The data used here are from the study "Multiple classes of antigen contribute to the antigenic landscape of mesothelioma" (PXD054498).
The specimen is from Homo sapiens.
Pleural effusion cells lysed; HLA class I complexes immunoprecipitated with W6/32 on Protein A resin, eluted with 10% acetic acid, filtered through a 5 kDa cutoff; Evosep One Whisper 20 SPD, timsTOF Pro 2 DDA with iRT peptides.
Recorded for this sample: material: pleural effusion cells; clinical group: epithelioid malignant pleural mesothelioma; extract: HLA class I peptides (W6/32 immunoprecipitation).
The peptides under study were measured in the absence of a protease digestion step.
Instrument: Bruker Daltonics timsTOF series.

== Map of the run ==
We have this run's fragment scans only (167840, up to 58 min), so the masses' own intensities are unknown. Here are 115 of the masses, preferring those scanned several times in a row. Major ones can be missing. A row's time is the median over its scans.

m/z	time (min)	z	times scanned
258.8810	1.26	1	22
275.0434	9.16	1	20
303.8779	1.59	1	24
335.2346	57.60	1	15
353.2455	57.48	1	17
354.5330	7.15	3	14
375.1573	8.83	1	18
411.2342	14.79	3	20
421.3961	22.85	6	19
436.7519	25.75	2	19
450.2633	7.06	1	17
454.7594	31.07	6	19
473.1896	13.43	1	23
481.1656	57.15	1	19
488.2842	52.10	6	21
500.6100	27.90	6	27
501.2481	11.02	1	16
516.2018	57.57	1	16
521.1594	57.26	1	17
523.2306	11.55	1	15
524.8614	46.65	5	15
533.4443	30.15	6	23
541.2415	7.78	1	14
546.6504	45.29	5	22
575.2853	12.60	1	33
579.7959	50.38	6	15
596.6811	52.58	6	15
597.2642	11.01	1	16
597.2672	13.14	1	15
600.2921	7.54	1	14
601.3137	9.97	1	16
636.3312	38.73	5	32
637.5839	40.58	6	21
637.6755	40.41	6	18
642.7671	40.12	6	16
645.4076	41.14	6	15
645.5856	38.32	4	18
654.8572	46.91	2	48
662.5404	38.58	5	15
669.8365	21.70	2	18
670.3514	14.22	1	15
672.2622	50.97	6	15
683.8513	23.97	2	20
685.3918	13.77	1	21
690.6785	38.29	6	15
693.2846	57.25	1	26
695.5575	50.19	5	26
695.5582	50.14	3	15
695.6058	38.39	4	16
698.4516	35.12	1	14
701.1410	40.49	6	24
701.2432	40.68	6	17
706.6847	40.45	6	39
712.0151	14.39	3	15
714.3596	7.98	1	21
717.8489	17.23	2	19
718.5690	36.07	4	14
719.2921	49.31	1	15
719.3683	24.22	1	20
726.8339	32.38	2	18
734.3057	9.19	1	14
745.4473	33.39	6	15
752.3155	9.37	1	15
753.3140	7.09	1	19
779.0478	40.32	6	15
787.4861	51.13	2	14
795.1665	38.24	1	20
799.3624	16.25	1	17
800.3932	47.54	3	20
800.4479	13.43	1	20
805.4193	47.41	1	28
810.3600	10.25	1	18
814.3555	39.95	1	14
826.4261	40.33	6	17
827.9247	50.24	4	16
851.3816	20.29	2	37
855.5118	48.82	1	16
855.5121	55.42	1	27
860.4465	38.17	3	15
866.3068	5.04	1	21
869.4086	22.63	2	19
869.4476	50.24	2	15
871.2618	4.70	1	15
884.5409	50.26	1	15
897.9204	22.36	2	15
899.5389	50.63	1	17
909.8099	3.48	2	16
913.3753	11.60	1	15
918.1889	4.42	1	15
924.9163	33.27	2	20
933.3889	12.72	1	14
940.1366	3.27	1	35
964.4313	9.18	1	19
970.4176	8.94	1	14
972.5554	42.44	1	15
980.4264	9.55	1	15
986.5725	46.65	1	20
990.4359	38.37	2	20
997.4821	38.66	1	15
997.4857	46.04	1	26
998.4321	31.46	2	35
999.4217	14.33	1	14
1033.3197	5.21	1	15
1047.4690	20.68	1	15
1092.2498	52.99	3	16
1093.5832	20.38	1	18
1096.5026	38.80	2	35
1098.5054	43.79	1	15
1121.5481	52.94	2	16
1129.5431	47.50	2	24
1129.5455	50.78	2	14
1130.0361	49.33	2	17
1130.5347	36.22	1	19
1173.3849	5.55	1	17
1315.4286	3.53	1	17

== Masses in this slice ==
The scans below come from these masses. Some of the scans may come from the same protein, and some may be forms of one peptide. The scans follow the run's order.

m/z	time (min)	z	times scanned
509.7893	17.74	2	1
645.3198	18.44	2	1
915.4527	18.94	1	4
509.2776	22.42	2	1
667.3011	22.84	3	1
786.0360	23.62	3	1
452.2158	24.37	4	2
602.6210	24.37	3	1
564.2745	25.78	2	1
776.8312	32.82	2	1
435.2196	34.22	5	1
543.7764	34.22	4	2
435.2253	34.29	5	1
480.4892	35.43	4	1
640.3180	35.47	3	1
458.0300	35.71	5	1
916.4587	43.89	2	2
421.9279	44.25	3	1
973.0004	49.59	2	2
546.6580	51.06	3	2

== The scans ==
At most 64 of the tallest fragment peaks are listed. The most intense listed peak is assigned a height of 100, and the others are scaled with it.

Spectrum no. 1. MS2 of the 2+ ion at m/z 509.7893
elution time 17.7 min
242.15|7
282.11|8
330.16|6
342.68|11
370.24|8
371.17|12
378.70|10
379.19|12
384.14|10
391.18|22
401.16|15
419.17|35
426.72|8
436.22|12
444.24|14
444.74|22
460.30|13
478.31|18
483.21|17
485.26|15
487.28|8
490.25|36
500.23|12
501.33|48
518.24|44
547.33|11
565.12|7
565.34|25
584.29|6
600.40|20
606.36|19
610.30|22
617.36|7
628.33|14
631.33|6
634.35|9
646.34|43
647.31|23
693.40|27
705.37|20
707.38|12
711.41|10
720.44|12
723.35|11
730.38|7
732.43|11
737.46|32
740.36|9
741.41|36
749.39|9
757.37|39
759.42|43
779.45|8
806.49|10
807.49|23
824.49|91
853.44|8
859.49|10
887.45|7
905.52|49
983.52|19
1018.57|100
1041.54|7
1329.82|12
Marked peaks: y2-H2O = 242.15 | b3 = 282.11 | int. KLQ = 370.24 | a4 = 391.18 | b4-H2O = 401.16 | b4 = 419.17 | b8^2+ = 444.24 | int. HVKL = 478.31 | a5 = 490.25 | b5-H2O = 500.23 | y4 = 501.33 | b5 = 518.24 | y5 = 600.40 | b6-H2O = 628.33 | b6 = 646.34 | y6-NH3 = 720.44 | y6 = 737.46 | b7-H2O = 741.41 | b7 = 759.42 | y7-H2O = 806.49 | y7 = 824.49 | p = 1018.57
Sequence: GHSHVKLQL, 99%
Protein: Armadillo repeat-containing protein 8 (ARMC8, Q8IUR7)

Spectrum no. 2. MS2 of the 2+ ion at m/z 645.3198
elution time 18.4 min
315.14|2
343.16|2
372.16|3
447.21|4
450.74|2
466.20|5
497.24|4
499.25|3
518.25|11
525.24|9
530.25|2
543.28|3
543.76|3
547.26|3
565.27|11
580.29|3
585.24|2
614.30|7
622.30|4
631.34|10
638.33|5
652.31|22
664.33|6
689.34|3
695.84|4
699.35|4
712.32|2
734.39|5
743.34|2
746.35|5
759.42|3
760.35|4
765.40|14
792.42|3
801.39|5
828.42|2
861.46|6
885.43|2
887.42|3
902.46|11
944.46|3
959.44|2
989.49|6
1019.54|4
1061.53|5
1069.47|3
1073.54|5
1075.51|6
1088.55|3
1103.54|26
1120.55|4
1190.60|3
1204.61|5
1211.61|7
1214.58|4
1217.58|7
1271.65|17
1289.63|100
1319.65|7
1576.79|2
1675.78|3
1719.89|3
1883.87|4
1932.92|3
Marked peaks: a5 = 497.24 | b5 = 525.24 | b9^2+ = 543.28 | y8-NH3^2+ = 543.76 | b6 = 638.33 | y4 = 652.31 | y5 = 765.40 | b7 = 801.39 | y6-NH3 = 885.43 | y6 = 902.46 | y7 = 989.49 | y8 = 1103.54 | p = 1289.63
Sequence: SVNSHIYQRW, 99%
Protein: Sterile alpha motif domain-containing protein 9-like (SAMD9L, Q8IVG5)

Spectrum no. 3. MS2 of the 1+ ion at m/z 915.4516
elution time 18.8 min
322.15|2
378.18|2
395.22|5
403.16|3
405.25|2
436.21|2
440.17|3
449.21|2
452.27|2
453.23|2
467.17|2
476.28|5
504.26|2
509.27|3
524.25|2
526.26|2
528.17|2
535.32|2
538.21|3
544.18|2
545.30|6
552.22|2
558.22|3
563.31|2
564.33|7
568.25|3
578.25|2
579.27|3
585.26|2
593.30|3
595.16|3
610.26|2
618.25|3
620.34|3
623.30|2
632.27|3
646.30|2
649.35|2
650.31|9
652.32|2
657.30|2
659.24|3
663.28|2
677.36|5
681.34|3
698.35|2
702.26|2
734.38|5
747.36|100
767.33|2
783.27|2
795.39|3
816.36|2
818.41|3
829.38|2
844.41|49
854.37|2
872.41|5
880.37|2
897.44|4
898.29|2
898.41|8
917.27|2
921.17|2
Marked peaks: int. PPIS = 395.22 | int. PPPI = 405.25 | y5 = 440.17 | b5 = 476.28 | int. PPISGG = 509.27 | a6 = 535.32 | b6-H2O = 545.30 | b6 = 563.31 | b7 = 620.34 | y7 = 650.31 | b8 = 677.36 | b9 = 734.38 | y8 = 747.36 | y9 = 844.41 | p-H2O = 897.44 | p-NH3 = 898.41
Sequence: APPPISGGGY, 99%
Protein: Fibrinogen beta chain (FGB, P02675)

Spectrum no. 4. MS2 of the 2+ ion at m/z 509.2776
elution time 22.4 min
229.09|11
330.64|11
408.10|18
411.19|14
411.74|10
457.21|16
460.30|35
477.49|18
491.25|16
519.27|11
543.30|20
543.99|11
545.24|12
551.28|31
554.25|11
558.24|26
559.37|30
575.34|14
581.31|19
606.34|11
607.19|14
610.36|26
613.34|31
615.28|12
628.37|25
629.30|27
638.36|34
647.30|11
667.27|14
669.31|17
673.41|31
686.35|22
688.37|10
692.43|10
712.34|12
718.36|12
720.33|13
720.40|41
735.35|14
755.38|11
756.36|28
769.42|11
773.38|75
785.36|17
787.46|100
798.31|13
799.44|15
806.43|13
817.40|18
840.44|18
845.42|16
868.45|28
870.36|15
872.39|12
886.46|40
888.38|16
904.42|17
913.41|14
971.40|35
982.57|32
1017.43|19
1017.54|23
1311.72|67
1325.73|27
Marked peaks: y4 = 460.30 | b5 = 558.24 | y5 = 559.37 | b6-NH3 = 669.31 | y6 = 673.41 | b6 = 686.35 | b7-H2O = 755.38 | b7-NH3 = 756.36 | y7-H2O = 769.42 | b7 = 773.38 | y7 = 787.46 | b8-H2O = 868.45 | b8 = 886.46 | p = 1017.54
Sequence: TENNVKSLL, 99%
Protein: Armadillo repeat-containing protein 8 (ARMC8, Q8IUR7)

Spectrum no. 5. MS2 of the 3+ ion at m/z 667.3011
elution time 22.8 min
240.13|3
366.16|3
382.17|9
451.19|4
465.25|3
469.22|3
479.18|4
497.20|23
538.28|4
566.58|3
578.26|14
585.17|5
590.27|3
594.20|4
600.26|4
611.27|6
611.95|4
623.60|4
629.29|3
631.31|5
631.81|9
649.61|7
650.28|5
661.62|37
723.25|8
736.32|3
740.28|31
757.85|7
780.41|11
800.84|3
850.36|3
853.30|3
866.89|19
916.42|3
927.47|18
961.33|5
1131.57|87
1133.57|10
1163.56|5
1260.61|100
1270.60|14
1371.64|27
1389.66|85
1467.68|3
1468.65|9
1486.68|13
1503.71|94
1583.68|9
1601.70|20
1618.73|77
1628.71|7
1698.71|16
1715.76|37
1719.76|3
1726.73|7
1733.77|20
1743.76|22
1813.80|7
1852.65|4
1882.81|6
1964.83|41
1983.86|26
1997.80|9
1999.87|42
Marked peaks: a3 = 240.13 | b4 = 382.17 | b5-H2O = 479.18 | b5 = 497.20 | y15^3+ = 578.26 | b6-NH3 = 594.20 | p-NH3^3+ = 661.62 | b7-NH3 = 723.25 | b7 = 740.28 | y7 = 780.41 | y14-H2O^2+ = 800.84 | y15^2+ = 866.89 | y16^2+ = 916.42 | y8 = 927.47 | y10 = 1131.57 | y11 = 1260.61 | y12-H2O = 1371.64 | y12 = 1389.66 | y13-NH3 = 1486.68 | y13 = 1503.71 | y14-NH3 = 1601.70 | y14 = 1618.73 | y15-NH3 = 1715.76 | y16-H2O = 1813.80 | p = 1999.87
Sequence: [Gln->pyro-Glu]-QGVNDNEEGFFSARGHRP, 99%
Protein: Fibrinogen beta chain (FGB, P02675)

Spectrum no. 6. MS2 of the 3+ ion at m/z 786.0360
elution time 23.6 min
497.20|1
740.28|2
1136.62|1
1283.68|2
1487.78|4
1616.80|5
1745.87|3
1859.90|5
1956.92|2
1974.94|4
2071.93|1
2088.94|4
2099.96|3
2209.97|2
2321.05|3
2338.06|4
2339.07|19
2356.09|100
Relative to scan 5, the neutral mass is about 356.20 Da heavier. Shared peaks include scan 5's b5 and b7. Moved by the same mass: scan 5's y7 to 1136.62 (y10 here), y8 to 1283.68 (y11 here), y10 to 1487.78 (y13 here), y11 to 1616.80 (y14 here), y12 to 1745.87 (y15 here).
Marked peaks: b5 = 497.20 | b7 = 740.28 | y10 = 1136.62 | y11 = 1283.68 | y13 = 1487.78 | y14 = 1616.80 | y15 = 1745.87 | y16 = 1859.90 | y17-H2O = 1956.92 | y17 = 1974.94 | y18-NH3 = 2071.93 | y18 = 2088.94 | b20 = 2209.97 | p = 2356.09
Sequence: [Gln->pyro-Glu]-QGVNDNEEGFFSARGHRPLDK, 90%
Protein: Fibrinogen beta chain (FGB, P02675)

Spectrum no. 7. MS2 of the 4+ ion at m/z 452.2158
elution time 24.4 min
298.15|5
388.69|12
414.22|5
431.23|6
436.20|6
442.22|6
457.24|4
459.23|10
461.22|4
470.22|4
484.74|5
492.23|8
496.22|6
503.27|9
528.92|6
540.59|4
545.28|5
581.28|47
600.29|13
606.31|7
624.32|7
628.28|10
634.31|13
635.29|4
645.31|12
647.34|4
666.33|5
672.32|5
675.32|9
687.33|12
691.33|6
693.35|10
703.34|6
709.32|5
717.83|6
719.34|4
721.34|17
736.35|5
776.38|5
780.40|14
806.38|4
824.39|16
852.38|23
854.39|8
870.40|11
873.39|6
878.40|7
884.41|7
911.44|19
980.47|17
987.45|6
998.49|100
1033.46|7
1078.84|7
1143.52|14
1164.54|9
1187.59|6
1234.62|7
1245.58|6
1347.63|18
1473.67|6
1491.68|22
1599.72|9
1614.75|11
Marked peaks: b2-NH3 = 298.15 | a4 = 431.23 | b4 = 459.23 | y4 = 496.22 | int. SMRK = 503.27 | y13^3+ = 540.59 | y9^2+ = 581.28 | y5-H2O = 606.31 | y5 = 624.32 | b5-NH3 = 628.28 | b5 = 645.31 | y11-NH3^2+ = 709.32 | y11^2+ = 717.83 | b11^2+ = 721.34 | y6 = 780.40 | y7 = 911.44 | y8-H2O = 980.47 | y8 = 998.49 | y9-H2O = 1143.52 | b9-H2O = 1164.54 | y10 = 1347.63 | y12-H2O = 1473.67 | y12 = 1491.68
Sequence: WKGSWYSMRKMSMK, 99%
Protein: Fibrinogen beta chain (FGB, P02675)

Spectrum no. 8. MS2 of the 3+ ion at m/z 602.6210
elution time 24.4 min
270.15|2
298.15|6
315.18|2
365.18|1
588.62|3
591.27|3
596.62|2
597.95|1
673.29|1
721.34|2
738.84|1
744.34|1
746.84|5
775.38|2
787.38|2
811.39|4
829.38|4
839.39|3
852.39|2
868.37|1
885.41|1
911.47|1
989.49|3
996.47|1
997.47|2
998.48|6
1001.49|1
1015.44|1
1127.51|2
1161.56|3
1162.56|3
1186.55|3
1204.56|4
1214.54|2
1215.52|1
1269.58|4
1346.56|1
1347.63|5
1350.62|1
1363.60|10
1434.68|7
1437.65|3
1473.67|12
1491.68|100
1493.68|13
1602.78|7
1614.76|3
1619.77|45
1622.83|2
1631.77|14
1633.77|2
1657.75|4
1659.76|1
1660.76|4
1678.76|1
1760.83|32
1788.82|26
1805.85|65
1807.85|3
Same neutral mass as scan 7, in a different charge state and at about the same time. Shared peaks include that scan's b11^2+, y8, y10 and y12.
Marked peaks: b2-NH3 = 298.15 | b2 = 315.18 | y3 = 365.18 | p-H2O^3+ = 596.62 | b11^2+ = 721.34 | y7 = 911.47 | y8 = 998.48 | y9 = 1161.56 | y9 isotope = 1162.56 | y10 = 1347.63 | y11 = 1434.68 | y12-H2O = 1473.67 | y12 = 1491.68 | y13-NH3 = 1602.78 | y13 = 1619.77 | a13 = 1631.77 | b13 = 1659.76 | p = 1805.85
Sequence: WKGSWYSMRKMSMK, 99%
Protein: Fibrinogen beta chain (FGB, P02675)

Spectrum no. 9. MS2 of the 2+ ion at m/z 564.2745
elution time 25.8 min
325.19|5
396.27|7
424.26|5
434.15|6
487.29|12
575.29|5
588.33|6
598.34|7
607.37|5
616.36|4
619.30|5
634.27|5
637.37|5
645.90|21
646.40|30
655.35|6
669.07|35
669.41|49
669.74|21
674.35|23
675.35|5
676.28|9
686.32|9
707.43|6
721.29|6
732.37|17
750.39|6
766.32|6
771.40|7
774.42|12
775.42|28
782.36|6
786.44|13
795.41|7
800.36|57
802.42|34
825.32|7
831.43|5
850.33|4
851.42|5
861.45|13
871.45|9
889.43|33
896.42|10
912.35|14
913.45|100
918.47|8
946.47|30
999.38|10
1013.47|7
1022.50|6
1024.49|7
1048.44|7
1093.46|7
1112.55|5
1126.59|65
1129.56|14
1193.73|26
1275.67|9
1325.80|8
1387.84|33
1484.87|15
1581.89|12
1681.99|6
Marked peaks: b6 = 655.35 | y6 = 686.32 | a7 = 774.42 | y7-H2O = 782.36 | y7 = 800.36 | b7 = 802.42 | y8-NH3 = 896.42 | y8 = 913.45 | a9 = 918.47 | b9 = 946.47
Sequence: DVLNRGFSGY, 99%
Protein: Isoamyl acetate-hydrolyzing esterase 1 homolog (IAH1, Q2TAA2)

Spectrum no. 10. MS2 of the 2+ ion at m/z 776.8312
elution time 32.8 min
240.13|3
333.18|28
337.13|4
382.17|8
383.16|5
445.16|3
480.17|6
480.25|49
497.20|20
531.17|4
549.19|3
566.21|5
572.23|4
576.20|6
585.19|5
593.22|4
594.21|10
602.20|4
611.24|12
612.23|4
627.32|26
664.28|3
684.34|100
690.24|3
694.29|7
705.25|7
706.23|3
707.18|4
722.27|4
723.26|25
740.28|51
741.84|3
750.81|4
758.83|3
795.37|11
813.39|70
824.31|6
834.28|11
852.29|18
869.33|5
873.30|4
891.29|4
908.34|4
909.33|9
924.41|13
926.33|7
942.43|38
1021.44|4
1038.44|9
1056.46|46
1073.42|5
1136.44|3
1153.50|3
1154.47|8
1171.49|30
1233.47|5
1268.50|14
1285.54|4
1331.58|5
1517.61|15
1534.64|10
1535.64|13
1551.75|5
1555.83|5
Relative to scan 5, this peptide measures about 447.23 Da lighter. Shared peaks include scan 5's b4, b5 and b7. Shifted by that mass: scan 5's y10 to 684.34 (y6 here), y11 to 813.39 (y7 here), y12 to 942.43 (y8 here), y13 to 1056.46 (y9 here), y14 to 1171.49 (y10 here).
Marked peaks: a3 = 240.13 | y3 = 333.18 | b4 = 382.17 | b5-NH3 = 480.17 | y4 = 480.25 | b5 = 497.20 | b6-H2O = 593.22 | b6-NH3 = 594.21 | b6 = 611.24 | y5 = 627.32 | y6 = 684.34 | b7-H2O = 722.27 | b7-NH3 = 723.26 | b7 = 740.28 | y7-H2O = 795.37 | y7 = 813.39 | b8-NH3 = 852.29 | b8 = 869.33 | b9-H2O = 908.34 | b9-NH3 = 909.33 | y8-H2O = 924.41 | b9 = 926.33 | y8 = 942.43 | y9-H2O = 1038.44 | y9 = 1056.46 | b10 = 1073.42 | y10-H2O = 1153.50 | y10-NH3 = 1154.47 | y10 = 1171.49 | y11-NH3 = 1268.50 | y11 = 1285.54
Sequence: [Gln->pyro-Glu]-QGVNDNEEGFFSAR, 99%
Protein: Fibrinogen beta chain (FGB, P02675)

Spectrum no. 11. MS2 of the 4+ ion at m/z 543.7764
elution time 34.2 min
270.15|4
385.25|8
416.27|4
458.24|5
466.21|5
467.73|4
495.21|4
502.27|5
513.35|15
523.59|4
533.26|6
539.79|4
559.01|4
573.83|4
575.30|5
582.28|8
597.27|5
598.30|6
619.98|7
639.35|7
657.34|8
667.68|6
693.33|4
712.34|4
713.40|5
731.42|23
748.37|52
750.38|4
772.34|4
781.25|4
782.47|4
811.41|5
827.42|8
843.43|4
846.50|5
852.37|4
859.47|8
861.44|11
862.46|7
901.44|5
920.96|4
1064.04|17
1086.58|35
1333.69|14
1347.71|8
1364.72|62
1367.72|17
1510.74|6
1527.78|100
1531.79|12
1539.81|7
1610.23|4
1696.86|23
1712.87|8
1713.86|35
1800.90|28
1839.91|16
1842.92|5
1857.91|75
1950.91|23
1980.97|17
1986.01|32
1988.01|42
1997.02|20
Against scan 8, this peptide measures about 366.24 Da heavier. Moved by the same mass: scan 8's y3 to 731.42 (y6 here), y8 to 1364.72 (y11 here), y9 to 1527.78 (y12 here), y10 to 1713.86 (y13 here), y11 to 1800.90 (y14 here).
Marked peaks: y3 = 385.25 | y4 = 513.35 | y9^2+ = 573.83 | y15^3+ = 619.98 | y10^2+ = 639.35 | b11-H2O^2+ = 712.34 | y6-H2O = 713.40 | y6 = 731.42 | y7 = 862.46 | y15-NH3^2+ = 920.96 | y11 = 1364.72 | y12 = 1527.78 | y13 = 1713.86 | y14 = 1800.90 | y15-H2O = 1839.91 | y15 = 1857.91 | y16 = 1986.01
Sequence: WKGSWYSMRKMSMKIRP, 99%
Protein: Fibrinogen beta chain (FGB, P02675)

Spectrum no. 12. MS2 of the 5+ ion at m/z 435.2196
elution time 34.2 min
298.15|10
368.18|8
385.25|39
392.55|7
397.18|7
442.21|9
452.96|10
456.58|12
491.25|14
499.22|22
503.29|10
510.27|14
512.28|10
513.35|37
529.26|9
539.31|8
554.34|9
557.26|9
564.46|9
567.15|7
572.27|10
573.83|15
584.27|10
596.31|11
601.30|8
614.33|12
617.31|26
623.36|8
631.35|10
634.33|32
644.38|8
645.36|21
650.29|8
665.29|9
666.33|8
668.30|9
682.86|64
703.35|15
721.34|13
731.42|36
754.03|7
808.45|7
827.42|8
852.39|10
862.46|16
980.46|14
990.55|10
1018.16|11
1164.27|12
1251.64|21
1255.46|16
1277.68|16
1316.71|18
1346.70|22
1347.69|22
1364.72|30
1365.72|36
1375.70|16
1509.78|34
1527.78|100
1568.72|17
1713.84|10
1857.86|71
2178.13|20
The same neutral mass as scan 11, at another charge and at about the same time. The peaks in common include that scan's y3, y4, y6, y7, y9^2+, y11, y12 and y13.
Marked peaks: b2-NH3 = 298.15 | y3 = 385.25 | b4-NH3 = 442.21 | y4 = 513.35 | y9^2+ = 573.83 | y5 = 644.38 | y11^2+ = 682.86 | b11^2+ = 721.34 | y6 = 731.42 | y7 = 862.46 | y8 = 990.55 | y10 = 1277.68 | y11-H2O = 1346.70 | y11-NH3 = 1347.69 | y11 = 1364.72 | y11 isotope = 1365.72 | y12-H2O = 1509.78 | y12 = 1527.78 | y13 = 1713.84
Sequence: WKGSWYSMRKMSMKIRP, 99%
Protein: Fibrinogen beta chain (FGB, P02675)

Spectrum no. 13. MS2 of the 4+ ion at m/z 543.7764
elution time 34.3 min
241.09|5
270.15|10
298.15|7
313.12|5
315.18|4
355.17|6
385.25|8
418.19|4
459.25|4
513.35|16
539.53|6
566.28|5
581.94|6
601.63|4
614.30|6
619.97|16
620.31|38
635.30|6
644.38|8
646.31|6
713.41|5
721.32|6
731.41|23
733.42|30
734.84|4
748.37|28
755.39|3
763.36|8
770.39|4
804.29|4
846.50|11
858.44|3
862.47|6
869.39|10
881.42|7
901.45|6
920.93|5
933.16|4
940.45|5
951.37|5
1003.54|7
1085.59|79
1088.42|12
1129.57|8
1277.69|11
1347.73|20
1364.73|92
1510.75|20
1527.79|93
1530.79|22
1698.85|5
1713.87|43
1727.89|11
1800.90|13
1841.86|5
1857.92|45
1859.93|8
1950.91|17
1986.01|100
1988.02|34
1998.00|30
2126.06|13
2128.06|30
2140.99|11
Same precursor as scan 11 and at about the same time. Shared peaks include scan 11's y7, y11, y12, y13, y14, y15, y15^3+ and y16.
Marked peaks: b2-NH3 = 298.15 | b2 = 315.18 | y3 = 385.25 | y4 = 513.35 | p-NH3^4+ = 539.53 | y15^3+ = 619.97 | y5 = 644.38 | y6-H2O = 713.41 | y6 = 731.41 | y12-H2O^2+ = 755.39 | y7 = 862.47 | y15-NH3^2+ = 920.93 | y10 = 1277.69 | y11-NH3 = 1347.73 | y11 = 1364.73 | y12 = 1527.79 | y13 = 1713.87 | y14 = 1800.90 | y15 = 1857.92 | y16 = 1986.01
Sequence: WKGSWYSMRKMSMKIRP, 99%
Protein: Fibrinogen beta chain (FGB, P02675)

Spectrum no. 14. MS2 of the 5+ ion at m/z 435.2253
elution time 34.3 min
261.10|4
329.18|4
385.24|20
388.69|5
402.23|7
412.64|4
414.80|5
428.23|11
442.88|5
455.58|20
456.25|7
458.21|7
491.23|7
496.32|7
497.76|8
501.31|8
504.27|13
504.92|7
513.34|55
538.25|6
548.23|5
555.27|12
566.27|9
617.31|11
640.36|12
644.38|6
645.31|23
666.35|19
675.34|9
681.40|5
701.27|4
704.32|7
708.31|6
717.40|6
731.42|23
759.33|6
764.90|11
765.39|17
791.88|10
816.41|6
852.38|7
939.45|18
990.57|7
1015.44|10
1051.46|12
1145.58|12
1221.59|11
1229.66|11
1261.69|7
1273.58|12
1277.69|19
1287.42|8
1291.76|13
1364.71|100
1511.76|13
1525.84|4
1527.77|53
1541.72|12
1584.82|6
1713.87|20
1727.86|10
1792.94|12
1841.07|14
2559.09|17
The same neutral mass as scan 11, in a different charge state and at about the same time. The peaks in common include that scan's y3, y4, y6, y11, y12 and y13.
Marked peaks: y3 = 385.24 | y11^3+ = 455.58 | y4-NH3 = 496.32 | y4 = 513.34 | a5 = 617.31 | y5 = 644.38 | b5 = 645.31 | y6 = 731.42 | y8 = 990.57 | y10 = 1277.69 | y11 = 1364.71 | y12 = 1527.77 | y13 = 1713.87
Sequence: WKGSWYSMRKMSMKIRP, 99%
Protein: Fibrinogen beta chain (FGB, P02675)

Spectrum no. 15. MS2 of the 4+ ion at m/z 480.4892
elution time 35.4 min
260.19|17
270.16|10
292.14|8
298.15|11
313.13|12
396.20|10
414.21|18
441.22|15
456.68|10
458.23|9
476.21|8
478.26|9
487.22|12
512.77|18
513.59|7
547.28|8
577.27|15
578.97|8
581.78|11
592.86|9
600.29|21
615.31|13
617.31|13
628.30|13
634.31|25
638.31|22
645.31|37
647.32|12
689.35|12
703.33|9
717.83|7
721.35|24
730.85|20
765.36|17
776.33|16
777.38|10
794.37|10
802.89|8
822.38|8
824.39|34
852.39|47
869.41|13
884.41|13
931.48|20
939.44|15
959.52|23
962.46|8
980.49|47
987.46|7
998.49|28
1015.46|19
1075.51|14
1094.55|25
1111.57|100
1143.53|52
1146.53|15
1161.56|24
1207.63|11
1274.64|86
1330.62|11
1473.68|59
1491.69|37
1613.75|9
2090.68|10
Relative to scan 8, the neutral mass is about 113.09 Da heavier. Shared peaks include that scan's b11^2+. Shifted by that mass: scan 8's y3 to 478.26 (y4 here), y8 to 1111.57 (y9 here), y9 to 1274.64 (y10 here).
Marked peaks: y2 = 260.19 | b2-NH3 = 298.15 | b4-H2O = 441.22 | y4 = 478.26 | y8^2+ = 512.77 | y9-H2O^2+ = 547.28 | a5 = 617.31 | b5-NH3 = 628.30 | b5 = 645.31 | b10-NH3^2+ = 647.32 | b11^2+ = 721.35 | y11^2+ = 730.85 | y12-H2O^2+ = 765.36 | y13-NH3^2+ = 794.37 | y13^2+ = 802.89 | y9-NH3 = 1094.55 | y9 = 1111.57 | y10 = 1274.64
Sequence: WKGSWYSMRKMSMKI, 99%
Protein: Fibrinogen beta chain (FGB, P02675)

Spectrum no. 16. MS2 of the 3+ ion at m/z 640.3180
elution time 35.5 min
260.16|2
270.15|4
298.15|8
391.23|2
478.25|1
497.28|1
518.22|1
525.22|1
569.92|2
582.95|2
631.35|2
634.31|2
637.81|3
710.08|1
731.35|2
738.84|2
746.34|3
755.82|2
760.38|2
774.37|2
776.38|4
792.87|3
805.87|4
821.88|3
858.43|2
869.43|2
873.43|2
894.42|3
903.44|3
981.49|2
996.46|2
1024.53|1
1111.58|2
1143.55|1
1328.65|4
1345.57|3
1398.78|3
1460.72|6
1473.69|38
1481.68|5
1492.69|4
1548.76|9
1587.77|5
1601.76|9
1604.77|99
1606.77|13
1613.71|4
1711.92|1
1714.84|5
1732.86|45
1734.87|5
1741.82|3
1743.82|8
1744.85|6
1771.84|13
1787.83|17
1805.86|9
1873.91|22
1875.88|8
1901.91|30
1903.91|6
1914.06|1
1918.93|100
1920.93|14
Against scan 8, the neutral mass is about 113.09 Da heavier. Moved by the same mass: scan 8's y8 to 1111.58 (y9 here), y10 to 1460.72 (y11 here), y12 to 1604.77 (y13 here), y13 to 1732.86 (y14 here).
Marked peaks: b2-NH3 = 298.15 | y3 = 391.23 | y4 = 478.25 | p-H2O^3+ = 634.31 | y10^2+ = 637.81 | y12^2+ = 774.37 | b13-NH3^2+ = 821.88 | y14-NH3^2+ = 858.43 | b14^2+ = 894.42 | y8 = 1024.53 | y9 = 1111.58 | y11 = 1460.72 | y13-NH3 = 1587.77 | y13 = 1604.77 | y14-H2O = 1714.84 | y14 = 1732.86 | b14 = 1787.83 | p = 1918.93
Sequence: WKGSWYSMRKMSMKI, 99%
Protein: Fibrinogen beta chain (FGB, P02675)

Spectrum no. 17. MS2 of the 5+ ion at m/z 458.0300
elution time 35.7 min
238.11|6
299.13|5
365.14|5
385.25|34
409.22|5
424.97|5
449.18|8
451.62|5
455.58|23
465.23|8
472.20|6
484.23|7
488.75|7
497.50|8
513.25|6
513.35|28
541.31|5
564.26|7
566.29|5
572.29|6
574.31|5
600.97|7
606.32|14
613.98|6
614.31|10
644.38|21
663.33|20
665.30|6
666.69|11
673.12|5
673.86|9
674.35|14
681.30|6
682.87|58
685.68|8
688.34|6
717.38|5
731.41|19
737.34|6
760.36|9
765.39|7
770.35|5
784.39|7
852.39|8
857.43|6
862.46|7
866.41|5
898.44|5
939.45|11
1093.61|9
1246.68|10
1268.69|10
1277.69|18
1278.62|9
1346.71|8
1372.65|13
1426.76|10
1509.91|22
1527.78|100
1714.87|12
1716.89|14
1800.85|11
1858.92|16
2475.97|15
Against scan 14, the neutral mass is about 114.02 Da heavier. Recurring here: that scan's y3, y4, y5, y6, y10, y11^3+ and y12.
Marked peaks: y3 = 385.25 | y11^3+ = 455.58 | y4 = 513.35 | p^4+ = 572.29 | y14^3+ = 600.97 | y5 = 644.38 | y11-H2O^2+ = 673.86 | y11-NH3^2+ = 674.35 | y11^2+ = 682.87 | y6 = 731.41 | y13^2+ = 857.43 | y7 = 862.46 | y10 = 1277.69 | y11-H2O = 1346.71 | y12 = 1527.78 | y14 = 1800.85
Sequence: NWKGSWYSMRKMSMKIRP, 99%
Protein: Fibrinogen beta chain (FGB, P02675)

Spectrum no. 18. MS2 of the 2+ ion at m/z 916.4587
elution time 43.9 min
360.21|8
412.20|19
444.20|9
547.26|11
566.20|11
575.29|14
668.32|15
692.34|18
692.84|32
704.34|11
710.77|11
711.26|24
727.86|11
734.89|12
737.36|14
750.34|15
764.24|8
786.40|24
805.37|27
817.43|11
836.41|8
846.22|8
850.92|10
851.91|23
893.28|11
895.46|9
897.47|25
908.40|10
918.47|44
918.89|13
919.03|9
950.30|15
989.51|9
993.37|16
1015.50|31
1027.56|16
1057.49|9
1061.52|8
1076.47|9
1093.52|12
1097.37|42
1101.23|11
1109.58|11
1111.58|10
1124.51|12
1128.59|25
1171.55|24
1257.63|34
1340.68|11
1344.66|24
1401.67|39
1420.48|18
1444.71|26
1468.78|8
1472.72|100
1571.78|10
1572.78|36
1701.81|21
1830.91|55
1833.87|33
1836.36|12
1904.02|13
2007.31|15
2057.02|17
Marked peaks: y3 = 360.21 | y6 = 575.29 | b13-H2O^2+ = 692.34 | b13-NH3^2+ = 692.84 | y7 = 704.34 | b14-H2O^2+ = 727.86 | y14^2+ = 734.89 | b15^2+ = 786.40 | b7 = 805.37 | y8 = 817.43 | b16^2+ = 850.92 | b9 = 1015.50 | y10 = 1027.56 | b10 = 1128.59 | b11 = 1257.63 | b12 = 1344.66 | b13 = 1401.67 | a14 = 1444.71 | y14 = 1468.78 | b14 = 1472.72 | b15 = 1571.78
Sequence: EFSPSKEPILESGAVEL, 99%
Protein: Armadillo repeat-containing protein 8 (ARMC8, Q8IUR7)

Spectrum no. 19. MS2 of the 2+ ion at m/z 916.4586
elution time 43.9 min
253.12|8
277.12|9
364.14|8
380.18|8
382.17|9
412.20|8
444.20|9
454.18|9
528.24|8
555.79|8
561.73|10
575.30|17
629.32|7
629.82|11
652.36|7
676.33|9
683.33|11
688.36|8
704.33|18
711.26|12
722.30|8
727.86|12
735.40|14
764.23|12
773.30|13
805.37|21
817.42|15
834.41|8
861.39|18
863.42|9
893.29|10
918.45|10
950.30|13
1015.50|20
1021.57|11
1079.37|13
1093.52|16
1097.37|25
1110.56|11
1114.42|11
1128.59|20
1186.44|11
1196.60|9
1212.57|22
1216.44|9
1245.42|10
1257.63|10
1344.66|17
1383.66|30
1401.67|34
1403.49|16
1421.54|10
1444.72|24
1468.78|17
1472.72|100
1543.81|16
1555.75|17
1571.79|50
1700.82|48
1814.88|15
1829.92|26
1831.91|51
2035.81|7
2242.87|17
The same precursor as scan 18 and at about the same time. Shared peaks include that scan's b12, b13, b14, b15, y6, y7, y8 and y14.
Marked peaks: b10-H2O^2+ = 555.79 | y6 = 575.30 | b11^2+ = 629.32 | b11^2+ isotope = 629.82 | int. PSKEPI = 652.36 | b6 = 676.33 | y7 = 704.33 | b14-H2O^2+ = 727.86 | b7 = 805.37 | y8 = 817.42 | b9 = 1015.50 | b10-H2O = 1110.56 | b10 = 1128.59 | b11 = 1257.63 | b12 = 1344.66 | b13-H2O = 1383.66 | b13 = 1401.67 | a14 = 1444.72 | y14 = 1468.78 | b14 = 1472.72 | b15 = 1571.79 | b16 = 1700.82 | p = 1831.91
Sequence: EFSPSKEPILESGAVEL, 99%
Protein: Armadillo repeat-containing protein 8 (ARMC8, Q8IUR7)

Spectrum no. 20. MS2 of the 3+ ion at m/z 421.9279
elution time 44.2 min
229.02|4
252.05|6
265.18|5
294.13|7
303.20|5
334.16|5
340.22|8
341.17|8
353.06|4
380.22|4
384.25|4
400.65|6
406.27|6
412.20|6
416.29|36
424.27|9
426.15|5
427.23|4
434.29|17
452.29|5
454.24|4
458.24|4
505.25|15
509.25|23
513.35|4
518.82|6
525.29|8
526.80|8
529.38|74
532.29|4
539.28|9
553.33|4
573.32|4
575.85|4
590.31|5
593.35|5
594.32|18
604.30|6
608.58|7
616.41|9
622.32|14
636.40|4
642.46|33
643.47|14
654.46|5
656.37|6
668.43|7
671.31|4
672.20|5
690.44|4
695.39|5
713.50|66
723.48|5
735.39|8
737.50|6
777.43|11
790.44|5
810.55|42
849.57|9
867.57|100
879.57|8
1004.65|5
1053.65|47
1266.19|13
Marked peaks: y3 = 416.29 | y8^2+ = 434.29 | b4 = 454.24 | int. PWGPA = 509.25 | y9-NH3^2+ = 518.82 | y4 = 529.38 | y10^2+ = 575.85 | b6 = 622.32 | y5 = 642.46 | y5 isotope = 643.47 | y6 = 713.50 | y7 = 810.55 | y8 = 867.57 | y9 = 1053.65
Sequence: LPWGPALLIKR, 90%
Protein: Sterile alpha motif domain-containing protein 9-like (SAMD9L, Q8IVG5)

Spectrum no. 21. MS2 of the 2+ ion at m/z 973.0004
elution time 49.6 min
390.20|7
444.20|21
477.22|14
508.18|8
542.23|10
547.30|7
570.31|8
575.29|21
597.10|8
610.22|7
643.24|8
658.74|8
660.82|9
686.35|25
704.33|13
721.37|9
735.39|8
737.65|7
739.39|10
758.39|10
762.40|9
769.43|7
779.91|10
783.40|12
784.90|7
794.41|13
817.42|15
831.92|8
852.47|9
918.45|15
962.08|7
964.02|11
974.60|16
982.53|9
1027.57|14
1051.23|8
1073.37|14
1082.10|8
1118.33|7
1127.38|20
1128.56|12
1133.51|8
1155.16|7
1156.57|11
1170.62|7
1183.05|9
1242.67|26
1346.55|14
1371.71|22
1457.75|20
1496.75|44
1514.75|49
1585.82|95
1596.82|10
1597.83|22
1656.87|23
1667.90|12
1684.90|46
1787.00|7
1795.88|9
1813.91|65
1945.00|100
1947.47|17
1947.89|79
Relative to scan 18, the neutral mass is about 113.08 Da heavier. The peaks in common include scan 18's y6, y7, y8 and y10. Shifted by that mass: scan 18's b7 to 918.45 (b8 here), b9 to 1128.56 (b10 here), b12 to 1457.75 (b13 here), b13 to 1514.75 (b14 here), b14 to 1585.82 (b15 here).
Marked peaks: b3 = 390.20 | b4 = 477.22 | y6 = 575.29 | y13^2+ = 686.35 | y7 = 704.33 | y15-H2O^2+ = 769.43 | b15-NH3^2+ = 784.90 | y8 = 817.42 | b8 = 918.45 | p-H2O^2+ = 964.02 | y10 = 1027.57 | b10 = 1128.56 | y11 = 1156.57 | y13 = 1371.71 | b13 = 1457.75 | b14-H2O = 1496.75 | b14 = 1514.75 | b15 = 1585.82 | a16 = 1656.87 | b16-NH3 = 1667.90 | b16 = 1684.90 | b17-H2O = 1795.88 | b17 = 1813.91 | p = 1945.00
Sequence: LEFSPSKEPILESGAVEL, 99%
Protein: Armadillo repeat-containing protein 8 (ARMC8, Q8IUR7)

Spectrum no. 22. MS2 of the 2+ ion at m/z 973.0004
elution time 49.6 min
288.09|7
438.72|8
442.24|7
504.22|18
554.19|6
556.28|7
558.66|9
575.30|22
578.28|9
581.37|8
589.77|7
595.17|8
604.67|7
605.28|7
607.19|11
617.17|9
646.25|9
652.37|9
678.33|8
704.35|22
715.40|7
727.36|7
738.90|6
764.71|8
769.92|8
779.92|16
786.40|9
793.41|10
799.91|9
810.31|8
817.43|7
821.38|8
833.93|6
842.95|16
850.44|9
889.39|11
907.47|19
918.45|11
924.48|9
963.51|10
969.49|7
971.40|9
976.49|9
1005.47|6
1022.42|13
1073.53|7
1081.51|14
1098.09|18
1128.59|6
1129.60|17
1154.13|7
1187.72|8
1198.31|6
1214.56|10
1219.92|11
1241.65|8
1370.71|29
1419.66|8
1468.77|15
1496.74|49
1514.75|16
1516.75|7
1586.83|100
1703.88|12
The same precursor as scan 21 and at about the same time. Recurring here: scan 21's b8, b14, y6 and y8.
Marked peaks: b5-H2O = 556.28 | y6 = 575.30 | int. PSKEPI = 652.37 | y7 = 704.35 | y15-NH3^2+ = 769.92 | b15^2+ = 793.41 | y8 = 817.43 | b16-H2O^2+ = 833.93 | b16^2+ = 842.95 | b17^2+ = 907.47 | b8 = 918.45 | b10 = 1128.59 | b11 = 1241.65 | b12 = 1370.71 | y14 = 1468.77 | b14-H2O = 1496.74 | b14 = 1514.75
Sequence: LEFSPSKEPILESGAVEL, 99%
Protein: Armadillo repeat-containing protein 8 (ARMC8, Q8IUR7)

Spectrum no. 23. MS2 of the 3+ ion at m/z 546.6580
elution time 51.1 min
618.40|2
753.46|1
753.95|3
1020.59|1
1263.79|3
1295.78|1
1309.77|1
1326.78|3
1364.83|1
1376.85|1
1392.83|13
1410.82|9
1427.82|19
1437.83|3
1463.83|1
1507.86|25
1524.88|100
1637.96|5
Marked peaks: b13^2+ = 753.46 | b11 = 1263.79 | y11-NH3 = 1309.77 | y11 = 1326.78 | b12 = 1376.85 | y12-NH3 = 1410.82 | y12 = 1427.82 | y13-NH3 = 1507.86 | y13 = 1524.88 | p = 1637.96
Sequence: IPTNLRVLRSILEN, 90%
Protein: Fibrinogen beta chain (FGB, P02675)

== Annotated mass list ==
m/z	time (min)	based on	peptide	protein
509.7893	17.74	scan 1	GHSHVKLQL	ARMC8
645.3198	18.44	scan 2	SVNSHIYQRW	SAMD9L
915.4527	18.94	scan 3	APPPISGGGY	FGB
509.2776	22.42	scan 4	TENNVKSLL	ARMC8
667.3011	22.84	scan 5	[Gln->pyro-Glu]-QGVNDNEEGFFSARGHRP	FGB
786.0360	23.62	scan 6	[Gln->pyro-Glu]-QGVNDNEEGFFSARGHRPLDK	FGB
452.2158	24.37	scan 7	WKGSWYSMRKMSMK	FGB
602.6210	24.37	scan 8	WKGSWYSMRKMSMK	FGB
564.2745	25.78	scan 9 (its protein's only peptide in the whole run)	DVLNRGFSGY	IAH1 (rests on one peptide)
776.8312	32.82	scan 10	[Gln->pyro-Glu]-QGVNDNEEGFFSAR	FGB
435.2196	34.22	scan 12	WKGSWYSMRKMSMKIRP	FGB
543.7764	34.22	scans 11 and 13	WKGSWYSMRKMSMKIRP	FGB
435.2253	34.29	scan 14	WKGSWYSMRKMSMKIRP	FGB
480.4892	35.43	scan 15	WKGSWYSMRKMSMKI	FGB
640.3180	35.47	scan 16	WKGSWYSMRKMSMKI	FGB
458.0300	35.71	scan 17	NWKGSWYSMRKMSMKIRP	FGB
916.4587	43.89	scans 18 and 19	EFSPSKEPILESGAVEL	ARMC8
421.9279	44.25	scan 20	LPWGPALLIKR	SAMD9L
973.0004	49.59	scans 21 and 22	LEFSPSKEPILESGAVEL	ARMC8
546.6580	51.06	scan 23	IPTNLRVLRSILEN	FGB

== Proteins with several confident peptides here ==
- Scans 1, 4, 18, 19, 21 and 22: 4 peptides of Armadillo repeat-containing protein 8 (ARMC8, Q8IUR7). These scans cover residues 94-102, 455-472 and 608-616 of its 673 residues.
- Scans 2 and 20: 2 peptides of Sterile alpha motif domain-containing protein 9-like (SAMD9L, Q8IVG5). These scans cover residues 60-70 and 581-590 of its 1584 residues.
- Scans 3, 5, 6, 7, 8, 10, 11, 12, 13, 14, 15, 16, 17 and 23: 9 peptides of Fibrinogen beta chain (FGB, P02675). These scans cover residues 31-51, 62-71, 191-204 and 469-486 of its 491 residues.